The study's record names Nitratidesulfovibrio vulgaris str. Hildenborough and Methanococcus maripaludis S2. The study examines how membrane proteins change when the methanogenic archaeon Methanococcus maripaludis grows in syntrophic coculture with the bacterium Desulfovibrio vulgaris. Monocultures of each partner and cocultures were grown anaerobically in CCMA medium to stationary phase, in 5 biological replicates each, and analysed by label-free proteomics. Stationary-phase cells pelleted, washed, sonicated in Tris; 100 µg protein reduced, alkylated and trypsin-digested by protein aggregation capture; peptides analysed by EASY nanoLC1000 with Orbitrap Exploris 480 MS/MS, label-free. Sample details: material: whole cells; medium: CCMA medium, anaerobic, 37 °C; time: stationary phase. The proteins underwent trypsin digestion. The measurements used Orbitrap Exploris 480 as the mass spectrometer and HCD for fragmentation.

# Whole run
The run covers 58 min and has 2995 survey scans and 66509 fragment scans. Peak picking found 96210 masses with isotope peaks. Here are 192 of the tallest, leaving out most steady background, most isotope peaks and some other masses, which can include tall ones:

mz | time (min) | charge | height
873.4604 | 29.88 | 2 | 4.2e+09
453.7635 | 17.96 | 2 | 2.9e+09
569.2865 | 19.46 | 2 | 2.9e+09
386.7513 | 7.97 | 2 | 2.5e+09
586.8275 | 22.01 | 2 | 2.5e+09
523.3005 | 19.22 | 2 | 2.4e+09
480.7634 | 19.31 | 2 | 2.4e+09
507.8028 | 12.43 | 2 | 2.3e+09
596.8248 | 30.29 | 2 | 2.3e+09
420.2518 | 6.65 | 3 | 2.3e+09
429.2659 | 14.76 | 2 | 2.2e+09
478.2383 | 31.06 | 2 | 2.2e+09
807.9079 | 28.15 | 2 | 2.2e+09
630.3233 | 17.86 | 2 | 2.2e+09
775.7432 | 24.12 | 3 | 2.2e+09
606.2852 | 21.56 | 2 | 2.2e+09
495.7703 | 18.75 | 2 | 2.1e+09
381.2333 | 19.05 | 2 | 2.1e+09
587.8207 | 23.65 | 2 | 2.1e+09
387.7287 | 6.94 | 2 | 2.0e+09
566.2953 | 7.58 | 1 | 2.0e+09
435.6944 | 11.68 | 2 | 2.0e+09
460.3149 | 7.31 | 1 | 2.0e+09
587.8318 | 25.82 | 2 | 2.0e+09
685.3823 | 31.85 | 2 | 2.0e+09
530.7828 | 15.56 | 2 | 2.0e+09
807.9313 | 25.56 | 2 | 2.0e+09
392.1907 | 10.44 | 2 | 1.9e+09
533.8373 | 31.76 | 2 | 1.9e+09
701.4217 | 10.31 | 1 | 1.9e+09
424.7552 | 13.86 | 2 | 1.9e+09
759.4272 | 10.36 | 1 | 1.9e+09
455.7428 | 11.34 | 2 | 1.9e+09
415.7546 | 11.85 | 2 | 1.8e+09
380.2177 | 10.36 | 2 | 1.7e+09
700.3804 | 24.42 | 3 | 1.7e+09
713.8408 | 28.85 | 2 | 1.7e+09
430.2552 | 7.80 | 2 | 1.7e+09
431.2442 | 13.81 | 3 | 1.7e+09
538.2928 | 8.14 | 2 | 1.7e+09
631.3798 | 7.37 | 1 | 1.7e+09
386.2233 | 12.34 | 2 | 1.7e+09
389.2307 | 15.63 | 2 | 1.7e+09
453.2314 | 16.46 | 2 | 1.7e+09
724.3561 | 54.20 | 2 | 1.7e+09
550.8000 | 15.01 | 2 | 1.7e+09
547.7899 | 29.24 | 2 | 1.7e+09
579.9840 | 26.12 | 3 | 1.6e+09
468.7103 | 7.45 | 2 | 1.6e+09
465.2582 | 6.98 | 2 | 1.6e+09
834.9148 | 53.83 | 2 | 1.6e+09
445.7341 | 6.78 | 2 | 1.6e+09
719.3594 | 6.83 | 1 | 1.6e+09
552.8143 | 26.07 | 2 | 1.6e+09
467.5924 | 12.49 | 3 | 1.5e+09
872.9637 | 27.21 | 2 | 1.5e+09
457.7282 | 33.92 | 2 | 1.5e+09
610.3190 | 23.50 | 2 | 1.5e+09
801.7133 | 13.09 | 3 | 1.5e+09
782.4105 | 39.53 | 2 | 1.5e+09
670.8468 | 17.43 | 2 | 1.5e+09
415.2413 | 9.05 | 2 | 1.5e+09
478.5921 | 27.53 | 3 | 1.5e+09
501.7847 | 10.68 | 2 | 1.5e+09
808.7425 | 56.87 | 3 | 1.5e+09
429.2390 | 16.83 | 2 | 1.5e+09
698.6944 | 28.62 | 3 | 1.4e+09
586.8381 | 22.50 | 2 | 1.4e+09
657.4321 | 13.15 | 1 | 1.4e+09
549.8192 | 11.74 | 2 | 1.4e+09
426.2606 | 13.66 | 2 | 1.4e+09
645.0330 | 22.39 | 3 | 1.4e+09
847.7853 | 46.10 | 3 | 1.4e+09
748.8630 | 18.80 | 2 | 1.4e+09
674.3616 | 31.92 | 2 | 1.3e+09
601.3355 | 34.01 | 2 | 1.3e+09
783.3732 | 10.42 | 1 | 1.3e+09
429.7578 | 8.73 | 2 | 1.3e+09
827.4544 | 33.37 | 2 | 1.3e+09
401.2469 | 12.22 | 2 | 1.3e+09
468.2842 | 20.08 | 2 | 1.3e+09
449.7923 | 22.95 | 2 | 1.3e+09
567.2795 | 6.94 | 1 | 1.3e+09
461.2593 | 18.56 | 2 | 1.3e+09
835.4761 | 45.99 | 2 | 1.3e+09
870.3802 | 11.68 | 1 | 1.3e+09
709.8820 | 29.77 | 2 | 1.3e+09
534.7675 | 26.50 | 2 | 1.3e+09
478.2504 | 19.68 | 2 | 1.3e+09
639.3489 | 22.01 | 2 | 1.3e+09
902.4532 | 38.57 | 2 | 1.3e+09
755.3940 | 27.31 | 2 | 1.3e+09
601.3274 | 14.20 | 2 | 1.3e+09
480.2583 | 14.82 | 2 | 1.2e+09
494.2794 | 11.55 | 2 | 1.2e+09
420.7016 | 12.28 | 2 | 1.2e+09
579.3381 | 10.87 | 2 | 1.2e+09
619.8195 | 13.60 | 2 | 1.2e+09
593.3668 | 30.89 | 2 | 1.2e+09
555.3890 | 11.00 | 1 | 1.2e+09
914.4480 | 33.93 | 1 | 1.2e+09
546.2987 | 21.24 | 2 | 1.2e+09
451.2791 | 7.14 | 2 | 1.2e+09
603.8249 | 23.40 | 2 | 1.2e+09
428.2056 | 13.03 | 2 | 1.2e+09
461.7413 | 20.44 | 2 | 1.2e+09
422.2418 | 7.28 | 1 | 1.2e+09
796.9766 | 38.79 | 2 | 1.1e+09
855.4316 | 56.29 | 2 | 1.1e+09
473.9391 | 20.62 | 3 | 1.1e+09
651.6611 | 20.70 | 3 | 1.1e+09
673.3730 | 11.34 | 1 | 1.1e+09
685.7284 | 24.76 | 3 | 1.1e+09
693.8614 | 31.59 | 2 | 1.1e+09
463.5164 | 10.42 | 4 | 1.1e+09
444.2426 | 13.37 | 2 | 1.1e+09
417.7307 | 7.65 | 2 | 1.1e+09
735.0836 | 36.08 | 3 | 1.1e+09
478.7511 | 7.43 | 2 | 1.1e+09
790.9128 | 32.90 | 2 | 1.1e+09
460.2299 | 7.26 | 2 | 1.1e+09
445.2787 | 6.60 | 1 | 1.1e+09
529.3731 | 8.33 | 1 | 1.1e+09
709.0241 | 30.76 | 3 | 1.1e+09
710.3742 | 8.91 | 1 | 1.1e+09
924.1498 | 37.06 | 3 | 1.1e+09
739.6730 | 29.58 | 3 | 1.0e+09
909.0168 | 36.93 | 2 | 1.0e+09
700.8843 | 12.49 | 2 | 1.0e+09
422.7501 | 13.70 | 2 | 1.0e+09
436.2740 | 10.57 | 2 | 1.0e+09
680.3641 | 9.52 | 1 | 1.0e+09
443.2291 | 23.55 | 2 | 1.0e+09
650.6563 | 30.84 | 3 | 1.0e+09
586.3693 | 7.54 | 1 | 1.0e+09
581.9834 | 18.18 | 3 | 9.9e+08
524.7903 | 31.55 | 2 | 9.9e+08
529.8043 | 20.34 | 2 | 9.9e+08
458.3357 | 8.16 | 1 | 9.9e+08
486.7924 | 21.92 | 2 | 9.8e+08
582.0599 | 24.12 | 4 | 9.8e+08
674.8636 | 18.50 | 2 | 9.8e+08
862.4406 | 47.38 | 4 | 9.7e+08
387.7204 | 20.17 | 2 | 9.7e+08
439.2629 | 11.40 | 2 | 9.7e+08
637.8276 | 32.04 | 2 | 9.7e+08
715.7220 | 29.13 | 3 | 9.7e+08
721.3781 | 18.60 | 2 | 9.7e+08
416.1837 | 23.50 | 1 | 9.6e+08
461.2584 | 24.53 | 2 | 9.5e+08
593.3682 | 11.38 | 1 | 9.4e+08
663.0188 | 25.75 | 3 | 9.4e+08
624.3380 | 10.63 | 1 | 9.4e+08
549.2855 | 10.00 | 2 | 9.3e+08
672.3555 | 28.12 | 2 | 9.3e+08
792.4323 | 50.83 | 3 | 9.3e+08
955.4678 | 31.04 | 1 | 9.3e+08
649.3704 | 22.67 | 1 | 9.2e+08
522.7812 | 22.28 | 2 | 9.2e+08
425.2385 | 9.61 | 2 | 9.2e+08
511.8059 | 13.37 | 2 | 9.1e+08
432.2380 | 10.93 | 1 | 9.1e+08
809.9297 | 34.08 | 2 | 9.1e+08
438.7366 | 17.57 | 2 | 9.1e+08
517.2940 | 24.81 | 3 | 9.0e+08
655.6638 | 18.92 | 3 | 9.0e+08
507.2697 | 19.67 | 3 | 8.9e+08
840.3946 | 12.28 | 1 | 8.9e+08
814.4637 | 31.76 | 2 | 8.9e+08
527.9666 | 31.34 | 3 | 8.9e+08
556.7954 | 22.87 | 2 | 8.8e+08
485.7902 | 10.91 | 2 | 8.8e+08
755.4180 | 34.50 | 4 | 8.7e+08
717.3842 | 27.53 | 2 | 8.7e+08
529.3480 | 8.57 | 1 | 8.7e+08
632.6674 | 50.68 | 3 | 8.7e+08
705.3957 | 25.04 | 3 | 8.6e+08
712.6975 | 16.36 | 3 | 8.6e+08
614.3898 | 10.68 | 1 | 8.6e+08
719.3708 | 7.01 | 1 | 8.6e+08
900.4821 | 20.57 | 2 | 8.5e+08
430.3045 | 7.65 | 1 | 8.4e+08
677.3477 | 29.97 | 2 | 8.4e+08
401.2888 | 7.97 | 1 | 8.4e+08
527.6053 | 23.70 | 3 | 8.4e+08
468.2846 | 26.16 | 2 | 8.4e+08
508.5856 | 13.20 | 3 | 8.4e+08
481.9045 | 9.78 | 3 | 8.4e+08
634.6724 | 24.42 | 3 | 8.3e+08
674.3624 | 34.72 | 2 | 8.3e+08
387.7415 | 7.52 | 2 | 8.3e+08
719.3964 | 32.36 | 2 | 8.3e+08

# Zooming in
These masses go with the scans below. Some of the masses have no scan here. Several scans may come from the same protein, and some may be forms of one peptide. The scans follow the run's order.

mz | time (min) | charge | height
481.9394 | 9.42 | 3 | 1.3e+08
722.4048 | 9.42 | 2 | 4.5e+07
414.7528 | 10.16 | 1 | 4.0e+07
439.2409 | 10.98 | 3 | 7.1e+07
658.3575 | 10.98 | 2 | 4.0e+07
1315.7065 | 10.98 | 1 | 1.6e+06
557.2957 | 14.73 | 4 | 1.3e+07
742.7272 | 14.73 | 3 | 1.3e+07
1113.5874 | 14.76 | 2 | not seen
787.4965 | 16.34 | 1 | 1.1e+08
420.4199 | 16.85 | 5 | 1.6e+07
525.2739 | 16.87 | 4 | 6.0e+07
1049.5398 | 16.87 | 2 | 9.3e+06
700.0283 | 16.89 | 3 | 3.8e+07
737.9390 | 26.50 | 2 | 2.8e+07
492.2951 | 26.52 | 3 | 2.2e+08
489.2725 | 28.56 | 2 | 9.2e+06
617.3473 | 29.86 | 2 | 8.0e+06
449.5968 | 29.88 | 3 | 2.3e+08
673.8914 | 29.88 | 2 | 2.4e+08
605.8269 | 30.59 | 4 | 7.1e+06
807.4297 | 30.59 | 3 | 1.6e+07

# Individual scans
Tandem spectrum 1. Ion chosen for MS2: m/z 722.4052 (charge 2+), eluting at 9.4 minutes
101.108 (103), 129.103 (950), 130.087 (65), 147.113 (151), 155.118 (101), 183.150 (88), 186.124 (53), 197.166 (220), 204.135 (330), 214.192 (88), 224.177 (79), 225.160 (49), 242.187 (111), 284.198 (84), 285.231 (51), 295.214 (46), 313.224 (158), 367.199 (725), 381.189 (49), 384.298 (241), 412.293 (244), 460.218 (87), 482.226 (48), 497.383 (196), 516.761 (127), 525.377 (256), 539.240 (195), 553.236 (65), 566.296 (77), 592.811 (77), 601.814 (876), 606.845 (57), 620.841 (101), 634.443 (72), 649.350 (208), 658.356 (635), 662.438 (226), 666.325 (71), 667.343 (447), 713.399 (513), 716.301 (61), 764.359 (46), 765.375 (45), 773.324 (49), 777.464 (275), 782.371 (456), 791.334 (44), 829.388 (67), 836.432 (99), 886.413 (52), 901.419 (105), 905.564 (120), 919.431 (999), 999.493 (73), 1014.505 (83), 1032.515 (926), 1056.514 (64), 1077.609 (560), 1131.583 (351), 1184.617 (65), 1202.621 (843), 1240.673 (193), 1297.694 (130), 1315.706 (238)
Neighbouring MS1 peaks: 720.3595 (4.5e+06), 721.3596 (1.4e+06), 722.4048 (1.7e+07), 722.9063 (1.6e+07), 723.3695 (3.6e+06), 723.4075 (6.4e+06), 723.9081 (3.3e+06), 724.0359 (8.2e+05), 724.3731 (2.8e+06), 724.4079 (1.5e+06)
Explained peaks:
ion	m/z
y1 +K	147.113
y2 +G	204.135
y3 +Y	367.199
y4 +D	482.226
y6 +KG	667.343
y7 +D	782.371
y8 +H	919.431
y8++	460.218
y9 +L	1032.515
y9++	516.761
y10 +V	1131.583
y10++	566.296
y11 +A	1202.621
y11++	601.814
y12 +I	1315.706
y12++	658.356
b2 +KI	242.187
b3 +A	313.224
b4 +V	412.293
b5 +L	525.377
b6 +H	662.438
b7 +D	777.464
b8 +K	905.564
b10 +GD	1077.609
b11 +Y	1240.673
b11++	620.841
b12 +G	1297.694
b12++	649.350
y1-H2O	129.103
y1-NH3	130.087
y2-H2O	186.124
y7-H2O	764.359
y8-H2O	901.419
y9-H2O	1014.505
y11-H2O	1184.617
y11-H2O++	592.811
b2-H2O	224.177
b2-NH3	225.160
b3-H2O	295.214
a1	101.108
a2	214.192
a3	285.231
a4	384.298
a5	497.383
a6	634.443
prec-H2O++	713.399
internal-IAV	284.198
internal-HDK	381.189
Top hit: KIAVLHDKGDYGK
Confidence in the match: high
Protein: High-affinity branched chain amino acid ABC transporter, periplasmic branched chain amino acid-binding protein (DVU_0547, Q72EN0, Nitratidesulfovibrio vulgaris)

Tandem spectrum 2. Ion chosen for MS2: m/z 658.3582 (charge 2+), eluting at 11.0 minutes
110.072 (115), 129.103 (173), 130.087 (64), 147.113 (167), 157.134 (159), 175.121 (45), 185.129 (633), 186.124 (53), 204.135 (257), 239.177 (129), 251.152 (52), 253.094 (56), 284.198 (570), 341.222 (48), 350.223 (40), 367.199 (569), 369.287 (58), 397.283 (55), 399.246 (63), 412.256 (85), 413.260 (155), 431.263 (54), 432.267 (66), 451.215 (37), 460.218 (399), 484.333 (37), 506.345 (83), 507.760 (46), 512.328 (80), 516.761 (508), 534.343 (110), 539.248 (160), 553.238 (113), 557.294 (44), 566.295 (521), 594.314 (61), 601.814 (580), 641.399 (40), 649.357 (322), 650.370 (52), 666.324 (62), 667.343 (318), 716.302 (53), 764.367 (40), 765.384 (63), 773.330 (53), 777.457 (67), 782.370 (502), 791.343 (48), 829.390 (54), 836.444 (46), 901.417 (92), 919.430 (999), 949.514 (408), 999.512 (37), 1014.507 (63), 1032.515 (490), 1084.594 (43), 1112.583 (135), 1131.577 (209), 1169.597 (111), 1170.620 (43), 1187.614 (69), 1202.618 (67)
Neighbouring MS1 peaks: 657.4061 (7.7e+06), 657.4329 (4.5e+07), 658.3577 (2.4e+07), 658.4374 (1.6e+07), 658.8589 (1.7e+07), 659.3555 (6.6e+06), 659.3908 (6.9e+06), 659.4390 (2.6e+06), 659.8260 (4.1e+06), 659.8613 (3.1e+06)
Compared with scan 1, this peptide measures about 128.09 Da lighter. Shared peaks include that scan's y8, y8++, y9, y9++, y10, y10++, y11 and y11++. Moved by the same mass: that scan's b3 to 185.129 (b2 here), b4 to 284.198 (b3 here), b5 to 397.283 (b4 here), b6 to 534.343 (b5 here), b8 to 777.457 (b7 here).
Explained peaks:
ion	m/z
y1 +K	147.113
y2 +G	204.135
y3 +Y	367.199
y5 +GD	539.248
y6 +K	667.343
y7 +D	782.370
y8 +H	919.430
y8++	460.218
y9 +L	1032.515
y9++	516.761
y10 +V	1131.577
y10++	566.295
y11 +A	1202.618
y11++	601.814
b2 +IA	185.129
b3 +V	284.198
b4 +L	397.283
b5 +H	534.343
b7 +DK	777.457
b9 +GD	949.514
b10 +Y	1112.583
b11 +G	1169.597
y1-H2O	129.103
y1-NH3	130.087
y2-H2O	186.124
y7-H2O	764.367
y8-H2O	901.417
y8-H2O++	451.215
y9-H2O	1014.507
y9-H2O++	507.760
y10-H2O++	557.294
a2	157.134
a4	369.287
a5	506.345
internal-LH	251.152
internal-HD	253.094
imm. H	110.072
Top hit: IAVLHDKGDYGK
Confidence in the match: high
Protein: High-affinity branched chain amino acid ABC transporter, periplasmic branched chain amino acid-binding protein (DVU_0547, Q72EN0, Nitratidesulfovibrio vulgaris)

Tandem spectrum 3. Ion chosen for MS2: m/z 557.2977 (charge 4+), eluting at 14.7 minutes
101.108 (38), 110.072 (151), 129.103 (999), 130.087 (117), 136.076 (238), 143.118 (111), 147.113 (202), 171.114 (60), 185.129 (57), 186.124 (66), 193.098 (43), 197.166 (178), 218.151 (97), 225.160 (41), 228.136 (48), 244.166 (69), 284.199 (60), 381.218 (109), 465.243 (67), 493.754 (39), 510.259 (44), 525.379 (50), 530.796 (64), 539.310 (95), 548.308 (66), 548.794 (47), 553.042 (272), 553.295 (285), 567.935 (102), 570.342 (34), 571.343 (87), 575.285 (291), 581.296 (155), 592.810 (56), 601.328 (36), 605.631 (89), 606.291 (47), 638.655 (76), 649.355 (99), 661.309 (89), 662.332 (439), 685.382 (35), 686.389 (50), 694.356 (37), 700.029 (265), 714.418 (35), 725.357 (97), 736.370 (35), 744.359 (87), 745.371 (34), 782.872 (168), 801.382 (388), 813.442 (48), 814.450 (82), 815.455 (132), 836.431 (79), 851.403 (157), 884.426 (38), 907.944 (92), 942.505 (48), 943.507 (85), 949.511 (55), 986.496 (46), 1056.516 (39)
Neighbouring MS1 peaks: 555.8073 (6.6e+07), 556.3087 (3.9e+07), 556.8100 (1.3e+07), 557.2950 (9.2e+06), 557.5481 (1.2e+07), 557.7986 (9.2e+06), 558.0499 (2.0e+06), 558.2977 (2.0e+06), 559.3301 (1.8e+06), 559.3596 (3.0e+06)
Compared with scan 1, this peptide measures about 782.37 Da heavier. The peaks in common include that scan's b5, b12++ and y1. Moved by the same mass, divided by the ion's charge: scan 1's y2 to 986.496 (y9 here), y8++ to 851.403 (y15++ here), y9++ to 907.944 (y16++ here).
Explained peaks:
ion	m/z
y1 +K	147.113
y2 +A	218.151
y3 +Y	381.218
y4 +E	510.259
y5 +A	581.296
y6 +Y	744.359
y7 +G	801.382
y8++ +K	465.243
y9 +G	986.496
y9++	493.754
y10++ +Y	575.285
y12++ +GD	661.309
y13++ +K	725.357
y14++ +D	782.872
y15++ +H	851.403
y15+++	567.935
y16++ +L	907.944
y16+++	605.631
y17+++ +V	638.655
y18+++ +A	662.332
y19+++ +I	700.029
b5	525.379
b10++	539.310
b12++ +YG	649.355
y1-H2O	129.103
y1-NH3	130.087
b2-NH3	225.160
b10-NH3++	530.796
a1	101.108
prec-NH3++++	553.042
internal-AV-CO	143.118
internal-AV	171.114
internal-IA	185.129
internal-KG	186.124
internal-IAV	284.199
imm. H	110.072
imm. Y	136.076
prec-NH3++++ isotope	553.295
Top hit: KIAVLHDKGDYGKGYAEYAK
Confidence in the match: high
Protein: High-affinity branched chain amino acid ABC transporter, periplasmic branched chain amino acid-binding protein (DVU_0547, Q72EN0, Nitratidesulfovibrio vulgaris)

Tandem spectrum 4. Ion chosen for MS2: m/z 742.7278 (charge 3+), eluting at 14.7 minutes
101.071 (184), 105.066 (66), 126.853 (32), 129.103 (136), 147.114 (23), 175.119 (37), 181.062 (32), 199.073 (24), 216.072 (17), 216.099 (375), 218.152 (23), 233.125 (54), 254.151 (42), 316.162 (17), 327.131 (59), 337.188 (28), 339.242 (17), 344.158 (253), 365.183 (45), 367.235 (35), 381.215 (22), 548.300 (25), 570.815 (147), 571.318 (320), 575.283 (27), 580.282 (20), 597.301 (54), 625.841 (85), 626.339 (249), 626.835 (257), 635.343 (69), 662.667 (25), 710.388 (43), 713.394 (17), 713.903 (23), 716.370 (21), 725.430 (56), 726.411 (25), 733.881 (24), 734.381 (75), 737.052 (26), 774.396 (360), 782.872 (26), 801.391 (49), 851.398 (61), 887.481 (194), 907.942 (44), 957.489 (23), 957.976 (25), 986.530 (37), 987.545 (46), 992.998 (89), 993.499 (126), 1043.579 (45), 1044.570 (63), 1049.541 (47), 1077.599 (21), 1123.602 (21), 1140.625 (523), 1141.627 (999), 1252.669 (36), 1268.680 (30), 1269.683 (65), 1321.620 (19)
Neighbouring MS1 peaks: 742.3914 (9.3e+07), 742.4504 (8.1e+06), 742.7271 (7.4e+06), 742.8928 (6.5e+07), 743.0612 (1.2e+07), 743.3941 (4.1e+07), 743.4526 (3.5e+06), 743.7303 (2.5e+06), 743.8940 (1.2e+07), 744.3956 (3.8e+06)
The same neutral mass as scan 3, in a different charge state and at about the same time. Shared peaks include that scan's y1, y2, y3, y7, y10++, y14++, y15++ and y16++.
Explained peaks:
ion	m/z
y1 +K	147.114
y2 +A	218.152
y3 +Y	381.215
y7	801.391
y10++ +YGK	575.283
y12 +GD	1321.620
y14++ +DK	782.872
y15++ +H	851.398
y16++ +L	907.942
y17++ +V	957.489
y18++ +A	992.998
y19++ +I	1049.541
b10	1077.599
b13++ +YGK	713.394
y1-H2O	129.103
prec-NH3+++	737.052
y18++ isotope	993.499
Top hit: KIAVLHDKGDYGKGYAEYAK
Confidence in the match: fairly high
Protein: High-affinity branched chain amino acid ABC transporter, periplasmic branched chain amino acid-binding protein (DVU_0547, Q72EN0, Nitratidesulfovibrio vulgaris)
Likely interfering peptide: SQQPGVLPENMKR (2+, m/z 742.39): y1 175.119, b2 216.099, b3 344.158, y4 548.300, b6 597.301, b7 710.388, y6 774.396, y7 887.481, y9 1043.579, y10 1140.625, y11 1268.680

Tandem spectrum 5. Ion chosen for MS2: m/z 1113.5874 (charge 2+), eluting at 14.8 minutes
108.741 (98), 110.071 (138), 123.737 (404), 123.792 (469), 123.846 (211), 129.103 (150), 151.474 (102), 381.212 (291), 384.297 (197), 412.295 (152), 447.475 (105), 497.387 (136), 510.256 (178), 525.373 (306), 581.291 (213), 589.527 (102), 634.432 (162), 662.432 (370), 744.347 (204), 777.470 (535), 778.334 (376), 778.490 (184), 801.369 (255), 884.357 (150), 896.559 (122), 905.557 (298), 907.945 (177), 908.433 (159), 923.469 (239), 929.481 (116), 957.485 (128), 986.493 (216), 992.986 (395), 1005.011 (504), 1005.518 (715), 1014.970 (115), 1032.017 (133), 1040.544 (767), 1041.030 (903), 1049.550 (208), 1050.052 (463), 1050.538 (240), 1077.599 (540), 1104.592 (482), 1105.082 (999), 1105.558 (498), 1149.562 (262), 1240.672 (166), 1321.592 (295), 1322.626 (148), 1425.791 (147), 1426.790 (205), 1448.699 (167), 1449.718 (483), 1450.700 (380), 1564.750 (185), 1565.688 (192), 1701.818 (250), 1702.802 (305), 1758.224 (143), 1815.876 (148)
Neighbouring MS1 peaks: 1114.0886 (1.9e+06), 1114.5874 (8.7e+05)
The same neutral mass as scan 4, in a different charge state and at about the same time. Shared peaks include that scan's b10, y3, y12, y16++, y17++, y18++ and y19++.
Explained peaks:
ion	m/z
y3 +YAK	381.212
y4 +E	510.256
y5 +A	581.291
y6 +Y	744.347
y7 +G	801.369
y8 +K	929.481
y9 +G	986.493
y10 +Y	1149.562
y12 +GD	1321.592
y13 +K	1449.718
y14 +D	1564.750
y15 +H	1701.818
y16++ +L	907.945
y17++ +V	957.485
y18++ +A	992.986
y19++ +I	1049.550
b4	412.295
b5 +L	525.373
b6 +H	662.432
b7 +D	777.470
b8 +K	905.557
b10 +GD	1077.599
b11 +Y	1240.672
b13 +GK	1425.791
b17++	923.469
b18++ +Y	1005.011
b19++ +A	1040.544
y1-H2O	129.103
y19-NH3++	1041.030
b19-NH3++	1032.017
a4	384.297
prec-H2O++	1104.592
prec-NH3++	1105.082
imm. H	110.071
b18++ isotope	1005.518
y19++ isotope	1050.052
b13 isotope	1426.790
Top hit: KIAVLHDKGDYGKGYAEYAK
Confidence in the match: high
Protein: High-affinity branched chain amino acid ABC transporter, periplasmic branched chain amino acid-binding protein (DVU_0547, Q72EN0, Nitratidesulfovibrio vulgaris)

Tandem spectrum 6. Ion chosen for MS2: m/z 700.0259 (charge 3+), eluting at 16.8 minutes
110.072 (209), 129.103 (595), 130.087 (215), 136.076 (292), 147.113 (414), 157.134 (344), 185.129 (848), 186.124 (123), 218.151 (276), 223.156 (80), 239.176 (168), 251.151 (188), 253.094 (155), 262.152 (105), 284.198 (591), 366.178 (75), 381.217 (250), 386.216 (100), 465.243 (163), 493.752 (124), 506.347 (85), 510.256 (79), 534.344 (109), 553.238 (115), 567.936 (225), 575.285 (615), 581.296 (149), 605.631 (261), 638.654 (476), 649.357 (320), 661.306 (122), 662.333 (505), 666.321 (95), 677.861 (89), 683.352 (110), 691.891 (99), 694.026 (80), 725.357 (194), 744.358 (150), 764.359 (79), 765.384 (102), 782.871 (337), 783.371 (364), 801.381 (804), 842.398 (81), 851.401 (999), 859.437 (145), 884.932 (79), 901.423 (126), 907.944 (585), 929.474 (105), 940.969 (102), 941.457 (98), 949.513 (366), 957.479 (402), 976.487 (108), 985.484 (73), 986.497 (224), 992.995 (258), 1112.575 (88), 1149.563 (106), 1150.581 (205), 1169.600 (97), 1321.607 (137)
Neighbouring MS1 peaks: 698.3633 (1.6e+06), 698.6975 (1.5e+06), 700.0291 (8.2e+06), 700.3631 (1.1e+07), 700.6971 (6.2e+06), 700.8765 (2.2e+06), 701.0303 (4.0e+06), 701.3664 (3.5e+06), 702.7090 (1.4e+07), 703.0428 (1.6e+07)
Against scan 5, this peptide measures about 128.10 Da lighter. Shared peaks include scan 5's y7, y8, y9, y10, y12, y16++, y17++ and y18++. Shifted by that mass, divided by the ion's charge: that scan's b4 to 284.198 (b3 here), b10 to 949.513 (b9 here), b11 to 1112.575 (b10 here), b18++ to 940.969 (b17++ here), b19++ to 976.487 (b18++ here).
Explained peaks:
ion	m/z
y1 +K	147.113
y2 +A	218.151
y3 +Y	381.217
y4 +E	510.256
y5 +A	581.296
y6 +Y	744.358
y7 +G	801.381
y8 +K	929.474
y8++	465.243
y9 +G	986.497
y9++	493.752
y10 +Y	1149.563
y10++	575.285
y12 +GD	1321.607
y12++	661.306
y13++ +K	725.357
y14++ +D	782.871
y15++ +H	851.401
y16++ +L	907.944
y16+++	605.631
y17++ +V	957.479
y17+++	638.654
y18++ +A	992.995
y18+++	662.333
b2 +IA	185.129
b3 +V	284.198
b5 +LH	534.344
b9	949.513
b10 +Y	1112.575
b11 +G	1169.600
b13++ +KG	677.861
b16++ +YAE	859.437
b17++ +Y	940.969
b18++ +A	976.487
y1-H2O	129.103
y1-NH3	130.087
y7-H2O	783.371
y15-H2O++	842.398
a2	157.134
a5	506.347
prec-H2O+++	694.026
internal-KG	186.124
internal-LH-CO	223.156
internal-LH	251.151
internal-HD	253.094
internal-LHD	366.178
imm. H	110.072
imm. Y	136.076
Top hit: IAVLHDKGDYGKGYAEYAK
Confidence in the match: high
Protein: High-affinity branched chain amino acid ABC transporter, periplasmic branched chain amino acid-binding protein (DVU_0547, Q72EN0, Nitratidesulfovibrio vulgaris)

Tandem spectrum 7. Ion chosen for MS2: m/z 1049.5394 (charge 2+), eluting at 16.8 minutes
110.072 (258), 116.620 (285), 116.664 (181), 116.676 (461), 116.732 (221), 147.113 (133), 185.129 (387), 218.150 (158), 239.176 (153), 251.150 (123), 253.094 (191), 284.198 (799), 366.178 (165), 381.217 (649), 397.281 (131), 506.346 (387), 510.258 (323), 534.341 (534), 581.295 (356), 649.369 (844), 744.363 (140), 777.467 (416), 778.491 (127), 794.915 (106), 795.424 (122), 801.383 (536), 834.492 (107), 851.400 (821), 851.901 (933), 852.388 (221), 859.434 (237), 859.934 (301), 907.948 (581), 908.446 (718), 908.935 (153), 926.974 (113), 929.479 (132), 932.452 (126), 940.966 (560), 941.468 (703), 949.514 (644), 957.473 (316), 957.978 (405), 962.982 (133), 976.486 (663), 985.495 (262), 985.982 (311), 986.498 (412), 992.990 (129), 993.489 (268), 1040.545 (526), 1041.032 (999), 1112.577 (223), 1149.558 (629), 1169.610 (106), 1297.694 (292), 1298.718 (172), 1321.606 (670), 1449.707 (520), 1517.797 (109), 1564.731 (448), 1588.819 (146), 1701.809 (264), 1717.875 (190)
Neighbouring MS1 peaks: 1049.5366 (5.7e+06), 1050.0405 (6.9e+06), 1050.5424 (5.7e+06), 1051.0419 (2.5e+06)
Same neutral mass as scan 6, at another charge and at about the same time. Shared peaks include that scan's y8, y9, y10, y12, y15++, y16++, y17++ and y18++.
Explained peaks:
ion	m/z
y1 +K	147.113
y2 +A	218.150
y3 +Y	381.217
y4 +E	510.258
y5 +A	581.295
y6 +Y	744.363
y7 +G	801.383
y8 +K	929.479
y9 +G	986.498
y10 +Y	1149.558
y12 +GD	1321.606
y13 +K	1449.707
y14 +D	1564.731
y15 +H	1701.809
y15++	851.400
y16++ +L	907.948
y17++ +V	957.473
y18++ +A	992.990
b2 +IA	185.129
b3 +V	284.198
b4 +L	397.281
b5 +H	534.341
b6 +D	649.369
b7 +K	777.467
b8 +G	834.492
b9 +D	949.514
b10 +Y	1112.577
b11 +G	1169.610
b12 +K	1297.694
b14 +GY	1517.797
b15 +A	1588.819
b15++	794.915
b16 +E	1717.875
b16++	859.434
b17++ +Y	940.966
b18++ +A	976.486
b17-NH3++	932.452
a5	506.346
prec-H2O++	1040.545
prec-NH3++	1041.032
internal-LH	251.150
internal-HD	253.094
internal-LHD	366.178
imm. H	110.072
b15++ isotope	795.424
y15++ isotope	851.901
b16++ isotope	859.934
y16++ isotope	908.446
b17++ isotope	941.468
y17++ isotope	957.978
y18++ isotope	993.489
Top hit: IAVLHDKGDYGKGYAEYAK
Confidence in the match: high
Protein: High-affinity branched chain amino acid ABC transporter, periplasmic branched chain amino acid-binding protein (DVU_0547, Q72EN0, Nitratidesulfovibrio vulgaris)

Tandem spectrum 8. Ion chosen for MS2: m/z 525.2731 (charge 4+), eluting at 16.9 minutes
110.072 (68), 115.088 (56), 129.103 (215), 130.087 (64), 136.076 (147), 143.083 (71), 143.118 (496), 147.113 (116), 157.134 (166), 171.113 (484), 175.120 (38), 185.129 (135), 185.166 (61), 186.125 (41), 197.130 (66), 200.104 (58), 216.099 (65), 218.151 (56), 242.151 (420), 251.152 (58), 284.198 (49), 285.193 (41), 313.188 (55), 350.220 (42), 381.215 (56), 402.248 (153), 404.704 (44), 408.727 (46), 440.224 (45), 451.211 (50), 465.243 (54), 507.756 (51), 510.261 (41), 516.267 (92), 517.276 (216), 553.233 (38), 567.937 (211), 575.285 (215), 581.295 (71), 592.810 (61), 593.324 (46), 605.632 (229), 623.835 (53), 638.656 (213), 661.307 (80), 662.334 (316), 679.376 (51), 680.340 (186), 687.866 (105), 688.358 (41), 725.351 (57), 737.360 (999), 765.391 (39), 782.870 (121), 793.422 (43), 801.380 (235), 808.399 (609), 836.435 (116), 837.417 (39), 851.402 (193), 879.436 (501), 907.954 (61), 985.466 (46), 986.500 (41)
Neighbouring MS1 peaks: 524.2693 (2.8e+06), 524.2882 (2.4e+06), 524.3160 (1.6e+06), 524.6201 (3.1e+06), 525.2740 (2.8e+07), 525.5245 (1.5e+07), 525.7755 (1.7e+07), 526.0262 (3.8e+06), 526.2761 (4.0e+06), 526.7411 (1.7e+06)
Same neutral mass as scan 7, at another charge and at about the same time. Shared peaks include that scan's y1, y2, y3, y4, y5, y7, y9 and y15++.
Explained peaks:
ion	m/z
y1 +K	147.113
y2 +A	218.151
y3 +Y	381.215
y4 +E	510.261
y5 +A	581.295
y7 +GY	801.380
y8++ +K	465.243
y9 +G	986.500
y10++ +Y	575.285
y12++ +GD	661.307
y13++ +K	725.351
y14++ +D	782.870
y15++ +H	851.402
y15+++	567.937
y16+++ +L	605.632
y17+++ +V	638.656
y18+++ +A	662.334
b2 +IA	185.129
b3 +V	284.198
y1-H2O	129.103
y1-NH3	130.087
a2	157.134
internal-VLH	350.220
imm. H	110.072
imm. Y	136.076
Top hit: IAVLHDKGDYGKGYAEYAK
Confidence in the match: high
Protein: High-affinity branched chain amino acid ABC transporter, periplasmic branched chain amino acid-binding protein (DVU_0547, Q72EN0, Nitratidesulfovibrio vulgaris)

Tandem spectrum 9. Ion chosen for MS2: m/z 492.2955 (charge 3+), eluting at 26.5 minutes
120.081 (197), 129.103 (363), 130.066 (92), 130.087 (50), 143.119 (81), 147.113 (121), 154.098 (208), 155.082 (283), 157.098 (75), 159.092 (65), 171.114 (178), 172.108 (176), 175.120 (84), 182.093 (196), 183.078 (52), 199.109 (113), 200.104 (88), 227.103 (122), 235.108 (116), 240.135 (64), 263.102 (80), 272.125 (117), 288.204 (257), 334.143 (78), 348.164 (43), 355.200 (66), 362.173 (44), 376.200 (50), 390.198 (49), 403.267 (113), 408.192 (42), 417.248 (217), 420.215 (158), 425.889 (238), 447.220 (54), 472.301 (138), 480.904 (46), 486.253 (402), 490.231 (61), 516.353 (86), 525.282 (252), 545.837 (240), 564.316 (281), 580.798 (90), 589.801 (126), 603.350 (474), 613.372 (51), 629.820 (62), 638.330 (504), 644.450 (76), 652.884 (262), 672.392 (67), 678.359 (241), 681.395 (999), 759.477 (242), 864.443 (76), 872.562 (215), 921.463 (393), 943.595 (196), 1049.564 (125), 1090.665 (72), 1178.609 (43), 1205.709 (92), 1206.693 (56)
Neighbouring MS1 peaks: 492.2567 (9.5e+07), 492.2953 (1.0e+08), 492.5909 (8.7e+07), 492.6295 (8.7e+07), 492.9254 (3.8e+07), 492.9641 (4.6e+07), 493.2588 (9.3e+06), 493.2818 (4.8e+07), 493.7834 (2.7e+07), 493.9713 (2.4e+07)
Explained peaks:
ion	m/z
y1 +K	147.113
y4 +GAK	403.267
y5 +L	516.353
y6 +K	644.450
y7 +D	759.477
y8 +I	872.562
y9 +A	943.595
y9++	472.301
y10 +F	1090.665
y10++	545.837
y11++ +D	603.350
y12++ +V	652.884
y13++ +G	681.395
b2 +LG	171.114
y1-H2O	129.103
y1-NH3	130.087
y13-H2O++	672.392
a2	143.119
internal-GVD	272.125
internal-DFA	334.143
internal-VDF	362.173
imm. F	120.081
Top hit: LGVDFAIDKLGAKK
Confidence in the match: high
Protein: High-affinity branched chain amino acid ABC transporter, periplasmic branched chain amino acid-binding protein (DVU_0547, Q72EN0, Nitratidesulfovibrio vulgaris)
Likely interfering peptide: QAPEKGWNFELR (3+, m/z 492.26): y1 175.120, b2 200.104, y2 288.204, y3 417.248, y4 564.316, y5 678.359, y6 864.443, y7 921.463

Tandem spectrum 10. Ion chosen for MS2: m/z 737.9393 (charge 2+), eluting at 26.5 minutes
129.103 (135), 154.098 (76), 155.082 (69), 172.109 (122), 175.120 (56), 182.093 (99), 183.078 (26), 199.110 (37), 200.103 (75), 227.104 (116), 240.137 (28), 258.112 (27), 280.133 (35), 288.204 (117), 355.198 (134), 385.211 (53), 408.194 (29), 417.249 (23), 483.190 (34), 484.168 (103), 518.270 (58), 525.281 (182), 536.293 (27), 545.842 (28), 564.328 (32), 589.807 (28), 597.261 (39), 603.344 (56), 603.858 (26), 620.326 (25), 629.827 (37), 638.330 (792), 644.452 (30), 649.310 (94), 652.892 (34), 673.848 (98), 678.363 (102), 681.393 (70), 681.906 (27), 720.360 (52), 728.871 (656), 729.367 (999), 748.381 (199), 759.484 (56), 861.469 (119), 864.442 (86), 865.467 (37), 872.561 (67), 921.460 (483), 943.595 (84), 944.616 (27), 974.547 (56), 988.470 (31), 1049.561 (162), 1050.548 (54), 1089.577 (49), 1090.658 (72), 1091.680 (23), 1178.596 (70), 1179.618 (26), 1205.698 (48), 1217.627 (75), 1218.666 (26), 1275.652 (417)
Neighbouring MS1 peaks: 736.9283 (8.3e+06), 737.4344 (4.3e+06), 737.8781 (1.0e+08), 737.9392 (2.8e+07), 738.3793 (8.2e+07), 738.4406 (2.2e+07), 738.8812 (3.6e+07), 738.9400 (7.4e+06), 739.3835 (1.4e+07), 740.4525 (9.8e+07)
Same neutral mass as scan 9, at another charge and at about the same time. Recurring here: that scan's y7, y8, y9, y10, y10++, y11++, y12++ and y13++.
Explained peaks:
ion	m/z
y6	644.452
y7 +D	759.484
y8 +I	872.561
y9 +A	943.595
y10 +F	1090.658
y10++	545.842
y11 +D	1205.698
y11++	603.344
y12++ +V	652.892
y13++ +G	681.393
b4	385.211
y1-H2O	129.103
Top hit: LGVDFAIDKLGAKK
Confidence in the match: fairly high
Protein: High-affinity branched chain amino acid ABC transporter, periplasmic branched chain amino acid-binding protein (DVU_0547, Q72EN0, Nitratidesulfovibrio vulgaris)
Likely interfering peptide: QAPEKGWNFELR (2+, m/z 737.88): y1 175.120, b2 200.103, y2 288.204, y3 417.249, y5 678.363, y6 864.442, y7 921.460, y8 1049.561, y9 1178.596, y10 1275.652

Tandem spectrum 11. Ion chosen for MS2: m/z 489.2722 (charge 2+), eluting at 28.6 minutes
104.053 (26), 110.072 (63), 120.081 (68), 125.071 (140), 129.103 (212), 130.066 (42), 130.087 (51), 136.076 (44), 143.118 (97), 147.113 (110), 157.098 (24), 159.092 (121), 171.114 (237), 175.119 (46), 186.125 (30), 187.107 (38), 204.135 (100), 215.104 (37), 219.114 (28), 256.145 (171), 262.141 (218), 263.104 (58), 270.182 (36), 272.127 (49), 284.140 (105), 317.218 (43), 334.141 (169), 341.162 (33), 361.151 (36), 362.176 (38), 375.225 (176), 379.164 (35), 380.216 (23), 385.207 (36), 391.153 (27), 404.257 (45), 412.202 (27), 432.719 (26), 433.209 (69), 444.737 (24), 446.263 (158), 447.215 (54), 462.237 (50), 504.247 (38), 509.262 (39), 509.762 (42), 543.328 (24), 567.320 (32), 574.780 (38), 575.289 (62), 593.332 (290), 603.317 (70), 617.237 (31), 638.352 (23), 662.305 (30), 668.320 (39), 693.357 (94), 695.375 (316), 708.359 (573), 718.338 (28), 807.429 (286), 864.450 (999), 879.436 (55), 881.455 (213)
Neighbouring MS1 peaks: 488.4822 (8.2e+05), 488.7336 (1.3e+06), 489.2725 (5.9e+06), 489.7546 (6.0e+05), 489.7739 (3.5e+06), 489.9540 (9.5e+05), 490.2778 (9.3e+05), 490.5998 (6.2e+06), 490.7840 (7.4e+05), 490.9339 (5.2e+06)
Against scan 10, the neutral mass is about 497.33 Da lighter. The peaks in common include scan 10's b4. Shifted by that mass: that scan's y6 to 147.113 (y1 here), y8 to 375.225 (y3 here), y9 to 446.263 (y4 here), y10 to 593.332 (y5 here), y11 to 708.359 (y6 here).
Explained peaks:
ion	m/z
y1 +K	147.113
y2 +D	262.141
y3 +I	375.225
y4 +A	446.263
y5 +F	593.332
y6 +D	708.359
y7 +V	807.429
y8 +G	864.450
b2 +LG	171.114
b3 +V	270.182
b4 +D	385.207
b6 +FA	603.317
y1-H2O	129.103
y1-NH3	130.087
a2	143.118
internal-GV	157.098
internal-VD-CO	187.107
internal-VD	215.104
internal-FA	219.114
internal-DF	263.104
internal-GVD	272.127
internal-DFA	334.141
internal-VDF	362.176
internal-VDFA	433.209
imm. F	120.081
Top hit: LGVDFAIDK
Confidence in the match: high
Protein: High-affinity branched chain amino acid ABC transporter, periplasmic branched chain amino acid-binding protein (DVU_0547, Q72EN0, Nitratidesulfovibrio vulgaris)

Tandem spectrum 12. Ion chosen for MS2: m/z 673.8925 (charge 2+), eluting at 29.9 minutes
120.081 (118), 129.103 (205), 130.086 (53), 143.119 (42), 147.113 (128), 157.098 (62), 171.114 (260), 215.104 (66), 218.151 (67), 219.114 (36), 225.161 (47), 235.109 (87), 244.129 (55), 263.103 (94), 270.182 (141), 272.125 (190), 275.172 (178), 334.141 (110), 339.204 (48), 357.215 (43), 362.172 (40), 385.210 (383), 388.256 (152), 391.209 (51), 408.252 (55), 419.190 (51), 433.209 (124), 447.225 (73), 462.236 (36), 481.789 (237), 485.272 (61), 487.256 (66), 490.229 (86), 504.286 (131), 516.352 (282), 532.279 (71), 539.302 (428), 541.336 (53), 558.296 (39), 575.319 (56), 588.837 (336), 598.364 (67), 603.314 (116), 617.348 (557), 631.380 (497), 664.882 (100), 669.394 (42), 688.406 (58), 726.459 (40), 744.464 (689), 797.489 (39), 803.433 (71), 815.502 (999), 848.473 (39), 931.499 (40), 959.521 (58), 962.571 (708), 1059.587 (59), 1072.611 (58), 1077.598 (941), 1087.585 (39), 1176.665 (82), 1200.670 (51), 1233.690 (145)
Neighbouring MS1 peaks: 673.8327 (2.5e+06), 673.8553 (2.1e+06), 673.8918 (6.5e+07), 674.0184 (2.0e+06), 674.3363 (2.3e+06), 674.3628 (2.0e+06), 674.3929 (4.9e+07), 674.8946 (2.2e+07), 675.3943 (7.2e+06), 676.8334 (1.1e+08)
Compared with scan 10, the neutral mass is about 128.09 Da lighter. Recurring here: that scan's b4. Shifted by that mass: scan 10's y6 to 516.352 (y5 here), y7 to 631.380 (y6 here), y8 to 744.464 (y7 here), y9 to 815.502 (y8 here), y10 to 962.571 (y9 here).
Explained peaks:
ion	m/z
y1 +K	147.113
y2 +A	218.151
y3 +G	275.172
y4 +L	388.256
y5 +K	516.352
y6 +D	631.380
y7 +I	744.464
y8 +A	815.502
y8++	408.252
y9 +F	962.571
y9++	481.789
y10 +D	1077.598
y10++	539.302
y11 +V	1176.665
y11++	588.837
y12 +G	1233.690
y12++	617.348
b2 +LG	171.114
b3 +V	270.182
b4 +D	385.210
b5 +F	532.279
b6 +A	603.314
b9 +IDK	959.521
b10 +L	1072.611
b12 +GA	1200.670
y1-H2O	129.103
y1-NH3	130.086
y7-H2O	726.459
y8-H2O	797.489
y10-H2O	1059.587
a2	143.119
a4	357.215
a5	504.286
a6	575.319
prec-H2O++	664.882
internal-GV	157.098
internal-VD	215.104
internal-FA	219.114
internal-DF-CO	235.109
internal-DK	244.129
internal-DF	263.103
internal-GVD	272.125
internal-DFA	334.141
internal-VDF	362.172
internal-GVDF	419.190
internal-VDFA	433.209
internal-DFAI	447.225
imm. F	120.081
Top hit: LGVDFAIDKLGAK
Confidence in the match: high
Protein: High-affinity branched chain amino acid ABC transporter, periplasmic branched chain amino acid-binding protein (DVU_0547, Q72EN0, Nitratidesulfovibrio vulgaris)

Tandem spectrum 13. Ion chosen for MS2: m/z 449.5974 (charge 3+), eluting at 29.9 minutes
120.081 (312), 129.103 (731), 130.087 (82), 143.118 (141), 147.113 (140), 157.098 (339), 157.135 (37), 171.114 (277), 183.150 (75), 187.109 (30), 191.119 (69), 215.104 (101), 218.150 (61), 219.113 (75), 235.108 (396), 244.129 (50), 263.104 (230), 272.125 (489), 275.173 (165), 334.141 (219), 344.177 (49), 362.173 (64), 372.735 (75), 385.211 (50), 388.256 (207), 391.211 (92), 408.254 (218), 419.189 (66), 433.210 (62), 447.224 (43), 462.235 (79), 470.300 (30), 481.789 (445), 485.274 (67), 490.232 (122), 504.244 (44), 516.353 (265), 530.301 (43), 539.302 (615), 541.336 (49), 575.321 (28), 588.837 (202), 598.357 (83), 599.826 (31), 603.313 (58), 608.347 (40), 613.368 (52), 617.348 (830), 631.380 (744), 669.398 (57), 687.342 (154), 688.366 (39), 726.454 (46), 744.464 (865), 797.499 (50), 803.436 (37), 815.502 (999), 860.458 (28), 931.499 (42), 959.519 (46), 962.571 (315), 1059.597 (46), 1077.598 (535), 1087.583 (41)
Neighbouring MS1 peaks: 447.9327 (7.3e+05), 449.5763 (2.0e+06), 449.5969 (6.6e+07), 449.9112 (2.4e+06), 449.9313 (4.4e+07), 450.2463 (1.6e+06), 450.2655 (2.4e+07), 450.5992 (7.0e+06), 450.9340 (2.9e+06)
Same neutral mass as scan 12, at another charge and at about the same time. Shared peaks include scan 12's y8, y8++, y9, y9++, y10, y10++, y11++ and y12++.
Explained peaks:
ion	m/z
y1 +K	147.113
y2 +A	218.150
y3 +G	275.173
y4 +L	388.256
y5 +K	516.353
y6 +D	631.380
y7 +I	744.464
y7++	372.735
y8 +A	815.502
y8++	408.254
y9 +F	962.571
y9++	481.789
y10 +D	1077.598
y10++	539.302
y11++ +V	588.837
y12++ +G	617.348
b2 +LG	171.114
b4 +VD	385.211
b6 +FA	603.313
b9 +IDK	959.519
y1-H2O	129.103
y1-NH3	130.087
y6-H2O	613.368
y7-H2O	726.454
y10-H2O	1059.597
y10-H2O++	530.301
y12-H2O++	608.347
a2	143.118
a6	575.321
internal-GV	157.098
internal-VD-CO	187.109
internal-FA-CO	191.119
internal-VD	215.104
internal-FA	219.113
internal-DF-CO	235.108
internal-DK	244.129
internal-DF	263.104
internal-GVD	272.125
internal-DFA	334.141
internal-VDF	362.173
internal-VDFA	433.210
internal-DFAI	447.224
internal-IDKL	470.300
imm. F	120.081
Top hit: LGVDFAIDKLGAK
Confidence in the match: high
Protein: High-affinity branched chain amino acid ABC transporter, periplasmic branched chain amino acid-binding protein (DVU_0547, Q72EN0, Nitratidesulfovibrio vulgaris)

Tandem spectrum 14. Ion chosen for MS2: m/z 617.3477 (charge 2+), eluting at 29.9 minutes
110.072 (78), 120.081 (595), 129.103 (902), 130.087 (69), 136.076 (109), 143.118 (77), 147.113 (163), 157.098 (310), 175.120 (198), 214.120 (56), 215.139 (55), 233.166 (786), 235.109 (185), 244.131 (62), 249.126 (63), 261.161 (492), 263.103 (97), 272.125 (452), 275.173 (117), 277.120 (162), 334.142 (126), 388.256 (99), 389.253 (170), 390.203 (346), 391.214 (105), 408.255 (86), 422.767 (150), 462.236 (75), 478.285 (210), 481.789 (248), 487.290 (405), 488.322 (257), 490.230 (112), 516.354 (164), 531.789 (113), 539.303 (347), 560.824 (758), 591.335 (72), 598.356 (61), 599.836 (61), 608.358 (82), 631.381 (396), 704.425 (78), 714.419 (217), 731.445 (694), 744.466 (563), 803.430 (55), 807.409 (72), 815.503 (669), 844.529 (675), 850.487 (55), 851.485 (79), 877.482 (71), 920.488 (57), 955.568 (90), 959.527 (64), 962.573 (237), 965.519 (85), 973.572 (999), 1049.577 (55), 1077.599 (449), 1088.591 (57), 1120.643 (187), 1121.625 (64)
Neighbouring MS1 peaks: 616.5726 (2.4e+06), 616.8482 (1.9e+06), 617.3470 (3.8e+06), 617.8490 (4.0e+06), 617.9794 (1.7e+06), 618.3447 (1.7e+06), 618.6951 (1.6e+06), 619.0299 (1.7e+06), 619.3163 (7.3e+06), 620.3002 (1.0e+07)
Relative to scan 13, the neutral mass is about 113.09 Da lighter. The two peak together, so the shorter may have broken off the longer in the ion source. Recurring here: that scan's y6, y7, y8, y8++, y9, y9++, y10 and y10++. Shifted by that mass: that scan's b4 to 272.125 (b3 here), b6 to 490.230 (b5 here).
Explained peaks:
ion	m/z
y1 +K	147.113
y3 +GA	275.173
y4 +L	388.256
y5 +K	516.354
y6 +D	631.381
y7 +I	744.466
y8 +A	815.503
y8++	408.255
y9 +F	962.573
y9++	481.789
y10 +D	1077.599
y10++	539.303
b2 +GV	157.098
b3 +D	272.125
b5 +FA	490.230
b9	959.527
y1-NH3	130.087
a2	129.103
a3	244.131
a5	462.236
internal-DF-CO	235.109
internal-DF	263.103
internal-DFA	334.142
imm. F	120.081
Top hit: GVDFAIDKLGAK
Confidence in the match: high
Protein: High-affinity branched chain amino acid ABC transporter, periplasmic branched chain amino acid-binding protein (DVU_0547, Q72EN0, Nitratidesulfovibrio vulgaris)

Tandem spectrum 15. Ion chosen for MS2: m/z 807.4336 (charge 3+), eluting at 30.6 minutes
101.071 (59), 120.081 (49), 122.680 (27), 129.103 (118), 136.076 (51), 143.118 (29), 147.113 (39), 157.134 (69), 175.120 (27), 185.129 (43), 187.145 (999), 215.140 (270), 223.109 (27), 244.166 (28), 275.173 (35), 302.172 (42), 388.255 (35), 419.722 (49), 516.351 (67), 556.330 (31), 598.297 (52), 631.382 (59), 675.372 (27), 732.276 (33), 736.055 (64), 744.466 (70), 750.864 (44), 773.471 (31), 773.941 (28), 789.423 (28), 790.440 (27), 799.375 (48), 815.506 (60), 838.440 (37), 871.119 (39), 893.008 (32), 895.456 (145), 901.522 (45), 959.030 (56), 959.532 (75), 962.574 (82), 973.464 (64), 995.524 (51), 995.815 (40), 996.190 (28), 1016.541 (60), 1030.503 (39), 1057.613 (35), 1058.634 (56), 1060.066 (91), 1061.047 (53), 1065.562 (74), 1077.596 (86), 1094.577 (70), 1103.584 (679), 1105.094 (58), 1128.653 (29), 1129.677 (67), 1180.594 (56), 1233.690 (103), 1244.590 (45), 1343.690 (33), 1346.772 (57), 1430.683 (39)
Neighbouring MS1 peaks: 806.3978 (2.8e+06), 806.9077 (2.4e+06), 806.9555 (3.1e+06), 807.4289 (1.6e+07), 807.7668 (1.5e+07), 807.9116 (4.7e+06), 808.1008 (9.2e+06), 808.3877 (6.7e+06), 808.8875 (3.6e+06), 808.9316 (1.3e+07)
Relative to scan 12, the neutral mass is about 1073.51 Da heavier. Recurring here: that scan's y4, y5, y6, y7, y8, y9, y10 and y12. Shifted by that mass: that scan's b3 to 1343.690 (b13 here).
Explained peaks:
ion	m/z
y1 +K	147.113
y3 +GA	275.173
y4 +L	388.255
y5 +K	516.351
y6 +D	631.382
y7 +I	744.466
y8 +A	815.506
y9 +F	962.574
y10 +D	1077.596
y12 +GV	1233.690
y13 +L	1346.772
y17++	901.522
y18++ +D	959.030
y19++ +D	1016.541
y20++ +S	1060.066
y21++ +S	1103.584
y21+++	736.055
b2 +TI	215.140
b3 +S	302.172
b13	1343.690
b17++	895.456
y1-H2O	129.103
y17-NH3++	893.008
y21-H2O++	1094.577
a2	187.145
internal-AI-CO	157.134
internal-AI	185.129
imm. Q	101.071
imm. F	120.081
y18++ isotope	959.532
Top hit: TISSDDQQAKLGVDFAIDKLGAK
Confidence in the match: high
Protein: High-affinity branched chain amino acid ABC transporter, periplasmic branched chain amino acid-binding protein (DVU_0547, Q72EN0, Nitratidesulfovibrio vulgaris)

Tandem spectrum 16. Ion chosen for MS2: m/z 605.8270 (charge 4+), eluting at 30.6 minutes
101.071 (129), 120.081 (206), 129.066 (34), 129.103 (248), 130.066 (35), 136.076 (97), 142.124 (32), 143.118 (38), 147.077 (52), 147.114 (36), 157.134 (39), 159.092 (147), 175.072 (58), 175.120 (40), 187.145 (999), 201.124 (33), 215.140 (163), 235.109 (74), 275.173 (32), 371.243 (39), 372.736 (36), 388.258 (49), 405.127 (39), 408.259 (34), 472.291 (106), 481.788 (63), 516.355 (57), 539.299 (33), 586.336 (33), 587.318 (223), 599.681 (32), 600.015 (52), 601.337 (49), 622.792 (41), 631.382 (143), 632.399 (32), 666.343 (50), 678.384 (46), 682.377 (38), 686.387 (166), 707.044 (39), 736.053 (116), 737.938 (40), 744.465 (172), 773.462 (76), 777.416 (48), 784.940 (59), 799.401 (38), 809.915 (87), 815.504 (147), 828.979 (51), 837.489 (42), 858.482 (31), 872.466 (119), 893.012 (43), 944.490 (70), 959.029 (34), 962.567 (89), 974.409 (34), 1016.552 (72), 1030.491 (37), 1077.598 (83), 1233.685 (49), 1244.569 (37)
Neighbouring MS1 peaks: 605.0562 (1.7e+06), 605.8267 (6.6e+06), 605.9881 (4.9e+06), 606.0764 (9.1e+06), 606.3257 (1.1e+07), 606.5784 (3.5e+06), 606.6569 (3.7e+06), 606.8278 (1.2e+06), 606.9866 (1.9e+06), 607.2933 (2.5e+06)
Same neutral mass as scan 15, in a different charge state and at about the same time. Shared peaks include scan 15's y7, y8, y9, y10, y12, y18++, y19++ and y21+++.
Explained peaks:
ion	m/z
y1 +K	147.114
y3 +GA	275.173
y4 +L	388.258
y5 +K	516.355
y6 +D	631.382
y7 +I	744.465
y7++	372.736
y8 +A	815.504
y8++	408.259
y9 +F	962.567
y9++	481.788
y10 +D	1077.598
y10++	539.299
y12 +GV	1233.685
y14++ +KL	737.938
y15++ +A	773.462
y16++ +Q	837.489
y18++ +DQ	959.029
y19++ +D	1016.552
y20+++ +S	707.044
y21+++ +S	736.053
b2 +TI	215.140
y1-H2O	129.103
y2-NH3	201.124
y16-NH3++	828.979
y17-NH3++	893.012
a2	187.145
internal-GA	129.066
internal-SS-CO	147.077
internal-SS	175.072
internal-SSDD	405.127
imm. Q	101.071
imm. F	120.081
Top hit: TISSDDQQAKLGVDFAIDKLGAK
Confidence in the match: high
Protein: High-affinity branched chain amino acid ABC transporter, periplasmic branched chain amino acid-binding protein (DVU_0547, Q72EN0, Nitratidesulfovibrio vulgaris)

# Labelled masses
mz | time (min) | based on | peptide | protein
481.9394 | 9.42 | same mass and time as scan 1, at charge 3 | KIAVLHDKGDYGK | High-affinity branched chain amino acid ABC transporter, periplasmic branched chain amino acid-binding protein (Q72EN0)
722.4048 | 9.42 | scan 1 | KIAVLHDKGDYGK | High-affinity branched chain amino acid ABC transporter, periplasmic branched chain amino acid-binding protein (Q72EN0)
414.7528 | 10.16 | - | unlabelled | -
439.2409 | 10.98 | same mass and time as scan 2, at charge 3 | IAVLHDKGDYGK | High-affinity branched chain amino acid ABC transporter, periplasmic branched chain amino acid-binding protein (Q72EN0)
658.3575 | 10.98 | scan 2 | IAVLHDKGDYGK | High-affinity branched chain amino acid ABC transporter, periplasmic branched chain amino acid-binding protein (Q72EN0)
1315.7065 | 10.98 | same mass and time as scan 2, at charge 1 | IAVLHDKGDYGK | High-affinity branched chain amino acid ABC transporter, periplasmic branched chain amino acid-binding protein (Q72EN0)
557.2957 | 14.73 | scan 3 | KIAVLHDKGDYGKGYAEYAK | High-affinity branched chain amino acid ABC transporter, periplasmic branched chain amino acid-binding protein (Q72EN0)
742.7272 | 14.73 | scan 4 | KIAVLHDKGDYGKGYAEYAK | High-affinity branched chain amino acid ABC transporter, periplasmic branched chain amino acid-binding protein (Q72EN0)
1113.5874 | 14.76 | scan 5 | KIAVLHDKGDYGKGYAEYAK | High-affinity branched chain amino acid ABC transporter, periplasmic branched chain amino acid-binding protein (Q72EN0)
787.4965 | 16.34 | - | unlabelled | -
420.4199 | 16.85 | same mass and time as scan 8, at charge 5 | IAVLHDKGDYGKGYAEYAK | High-affinity branched chain amino acid ABC transporter, periplasmic branched chain amino acid-binding protein (Q72EN0)
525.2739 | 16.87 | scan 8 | IAVLHDKGDYGKGYAEYAK | High-affinity branched chain amino acid ABC transporter, periplasmic branched chain amino acid-binding protein (Q72EN0)
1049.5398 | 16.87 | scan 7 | IAVLHDKGDYGKGYAEYAK | High-affinity branched chain amino acid ABC transporter, periplasmic branched chain amino acid-binding protein (Q72EN0)
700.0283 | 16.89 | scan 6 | IAVLHDKGDYGKGYAEYAK | High-affinity branched chain amino acid ABC transporter, periplasmic branched chain amino acid-binding protein (Q72EN0)
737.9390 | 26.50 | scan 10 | LGVDFAIDKLGAKK | High-affinity branched chain amino acid ABC transporter, periplasmic branched chain amino acid-binding protein (Q72EN0)
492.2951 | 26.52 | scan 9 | LGVDFAIDKLGAKK | High-affinity branched chain amino acid ABC transporter, periplasmic branched chain amino acid-binding protein (Q72EN0)
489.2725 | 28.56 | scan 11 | LGVDFAIDK | High-affinity branched chain amino acid ABC transporter, periplasmic branched chain amino acid-binding protein (Q72EN0)
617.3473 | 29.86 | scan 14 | GVDFAIDKLGAK | High-affinity branched chain amino acid ABC transporter, periplasmic branched chain amino acid-binding protein (Q72EN0)
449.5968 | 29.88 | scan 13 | LGVDFAIDKLGAK | High-affinity branched chain amino acid ABC transporter, periplasmic branched chain amino acid-binding protein (Q72EN0)
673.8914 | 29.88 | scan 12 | LGVDFAIDKLGAK | High-affinity branched chain amino acid ABC transporter, periplasmic branched chain amino acid-binding protein (Q72EN0)
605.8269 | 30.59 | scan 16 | TISSDDQQAKLGVDFAIDKLGAK | High-affinity branched chain amino acid ABC transporter, periplasmic branched chain amino acid-binding protein (Q72EN0)
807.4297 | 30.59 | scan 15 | TISSDDQQAKLGVDFAIDKLGAK | High-affinity branched chain amino acid ABC transporter, periplasmic branched chain amino acid-binding protein (Q72EN0)

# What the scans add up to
- Scans 1, 2, 3, 4, 5, 6, 7, 8, 9, 10, 11, 12, 13, 14, 15 and 16: 9 peptides of High-affinity branched chain amino acid ABC transporter, periplasmic branched chain amino acid-binding protein (DVU_0547, Q72EN0, Nitratidesulfovibrio vulgaris). These scans cover residues 143-185 of its 372 residues.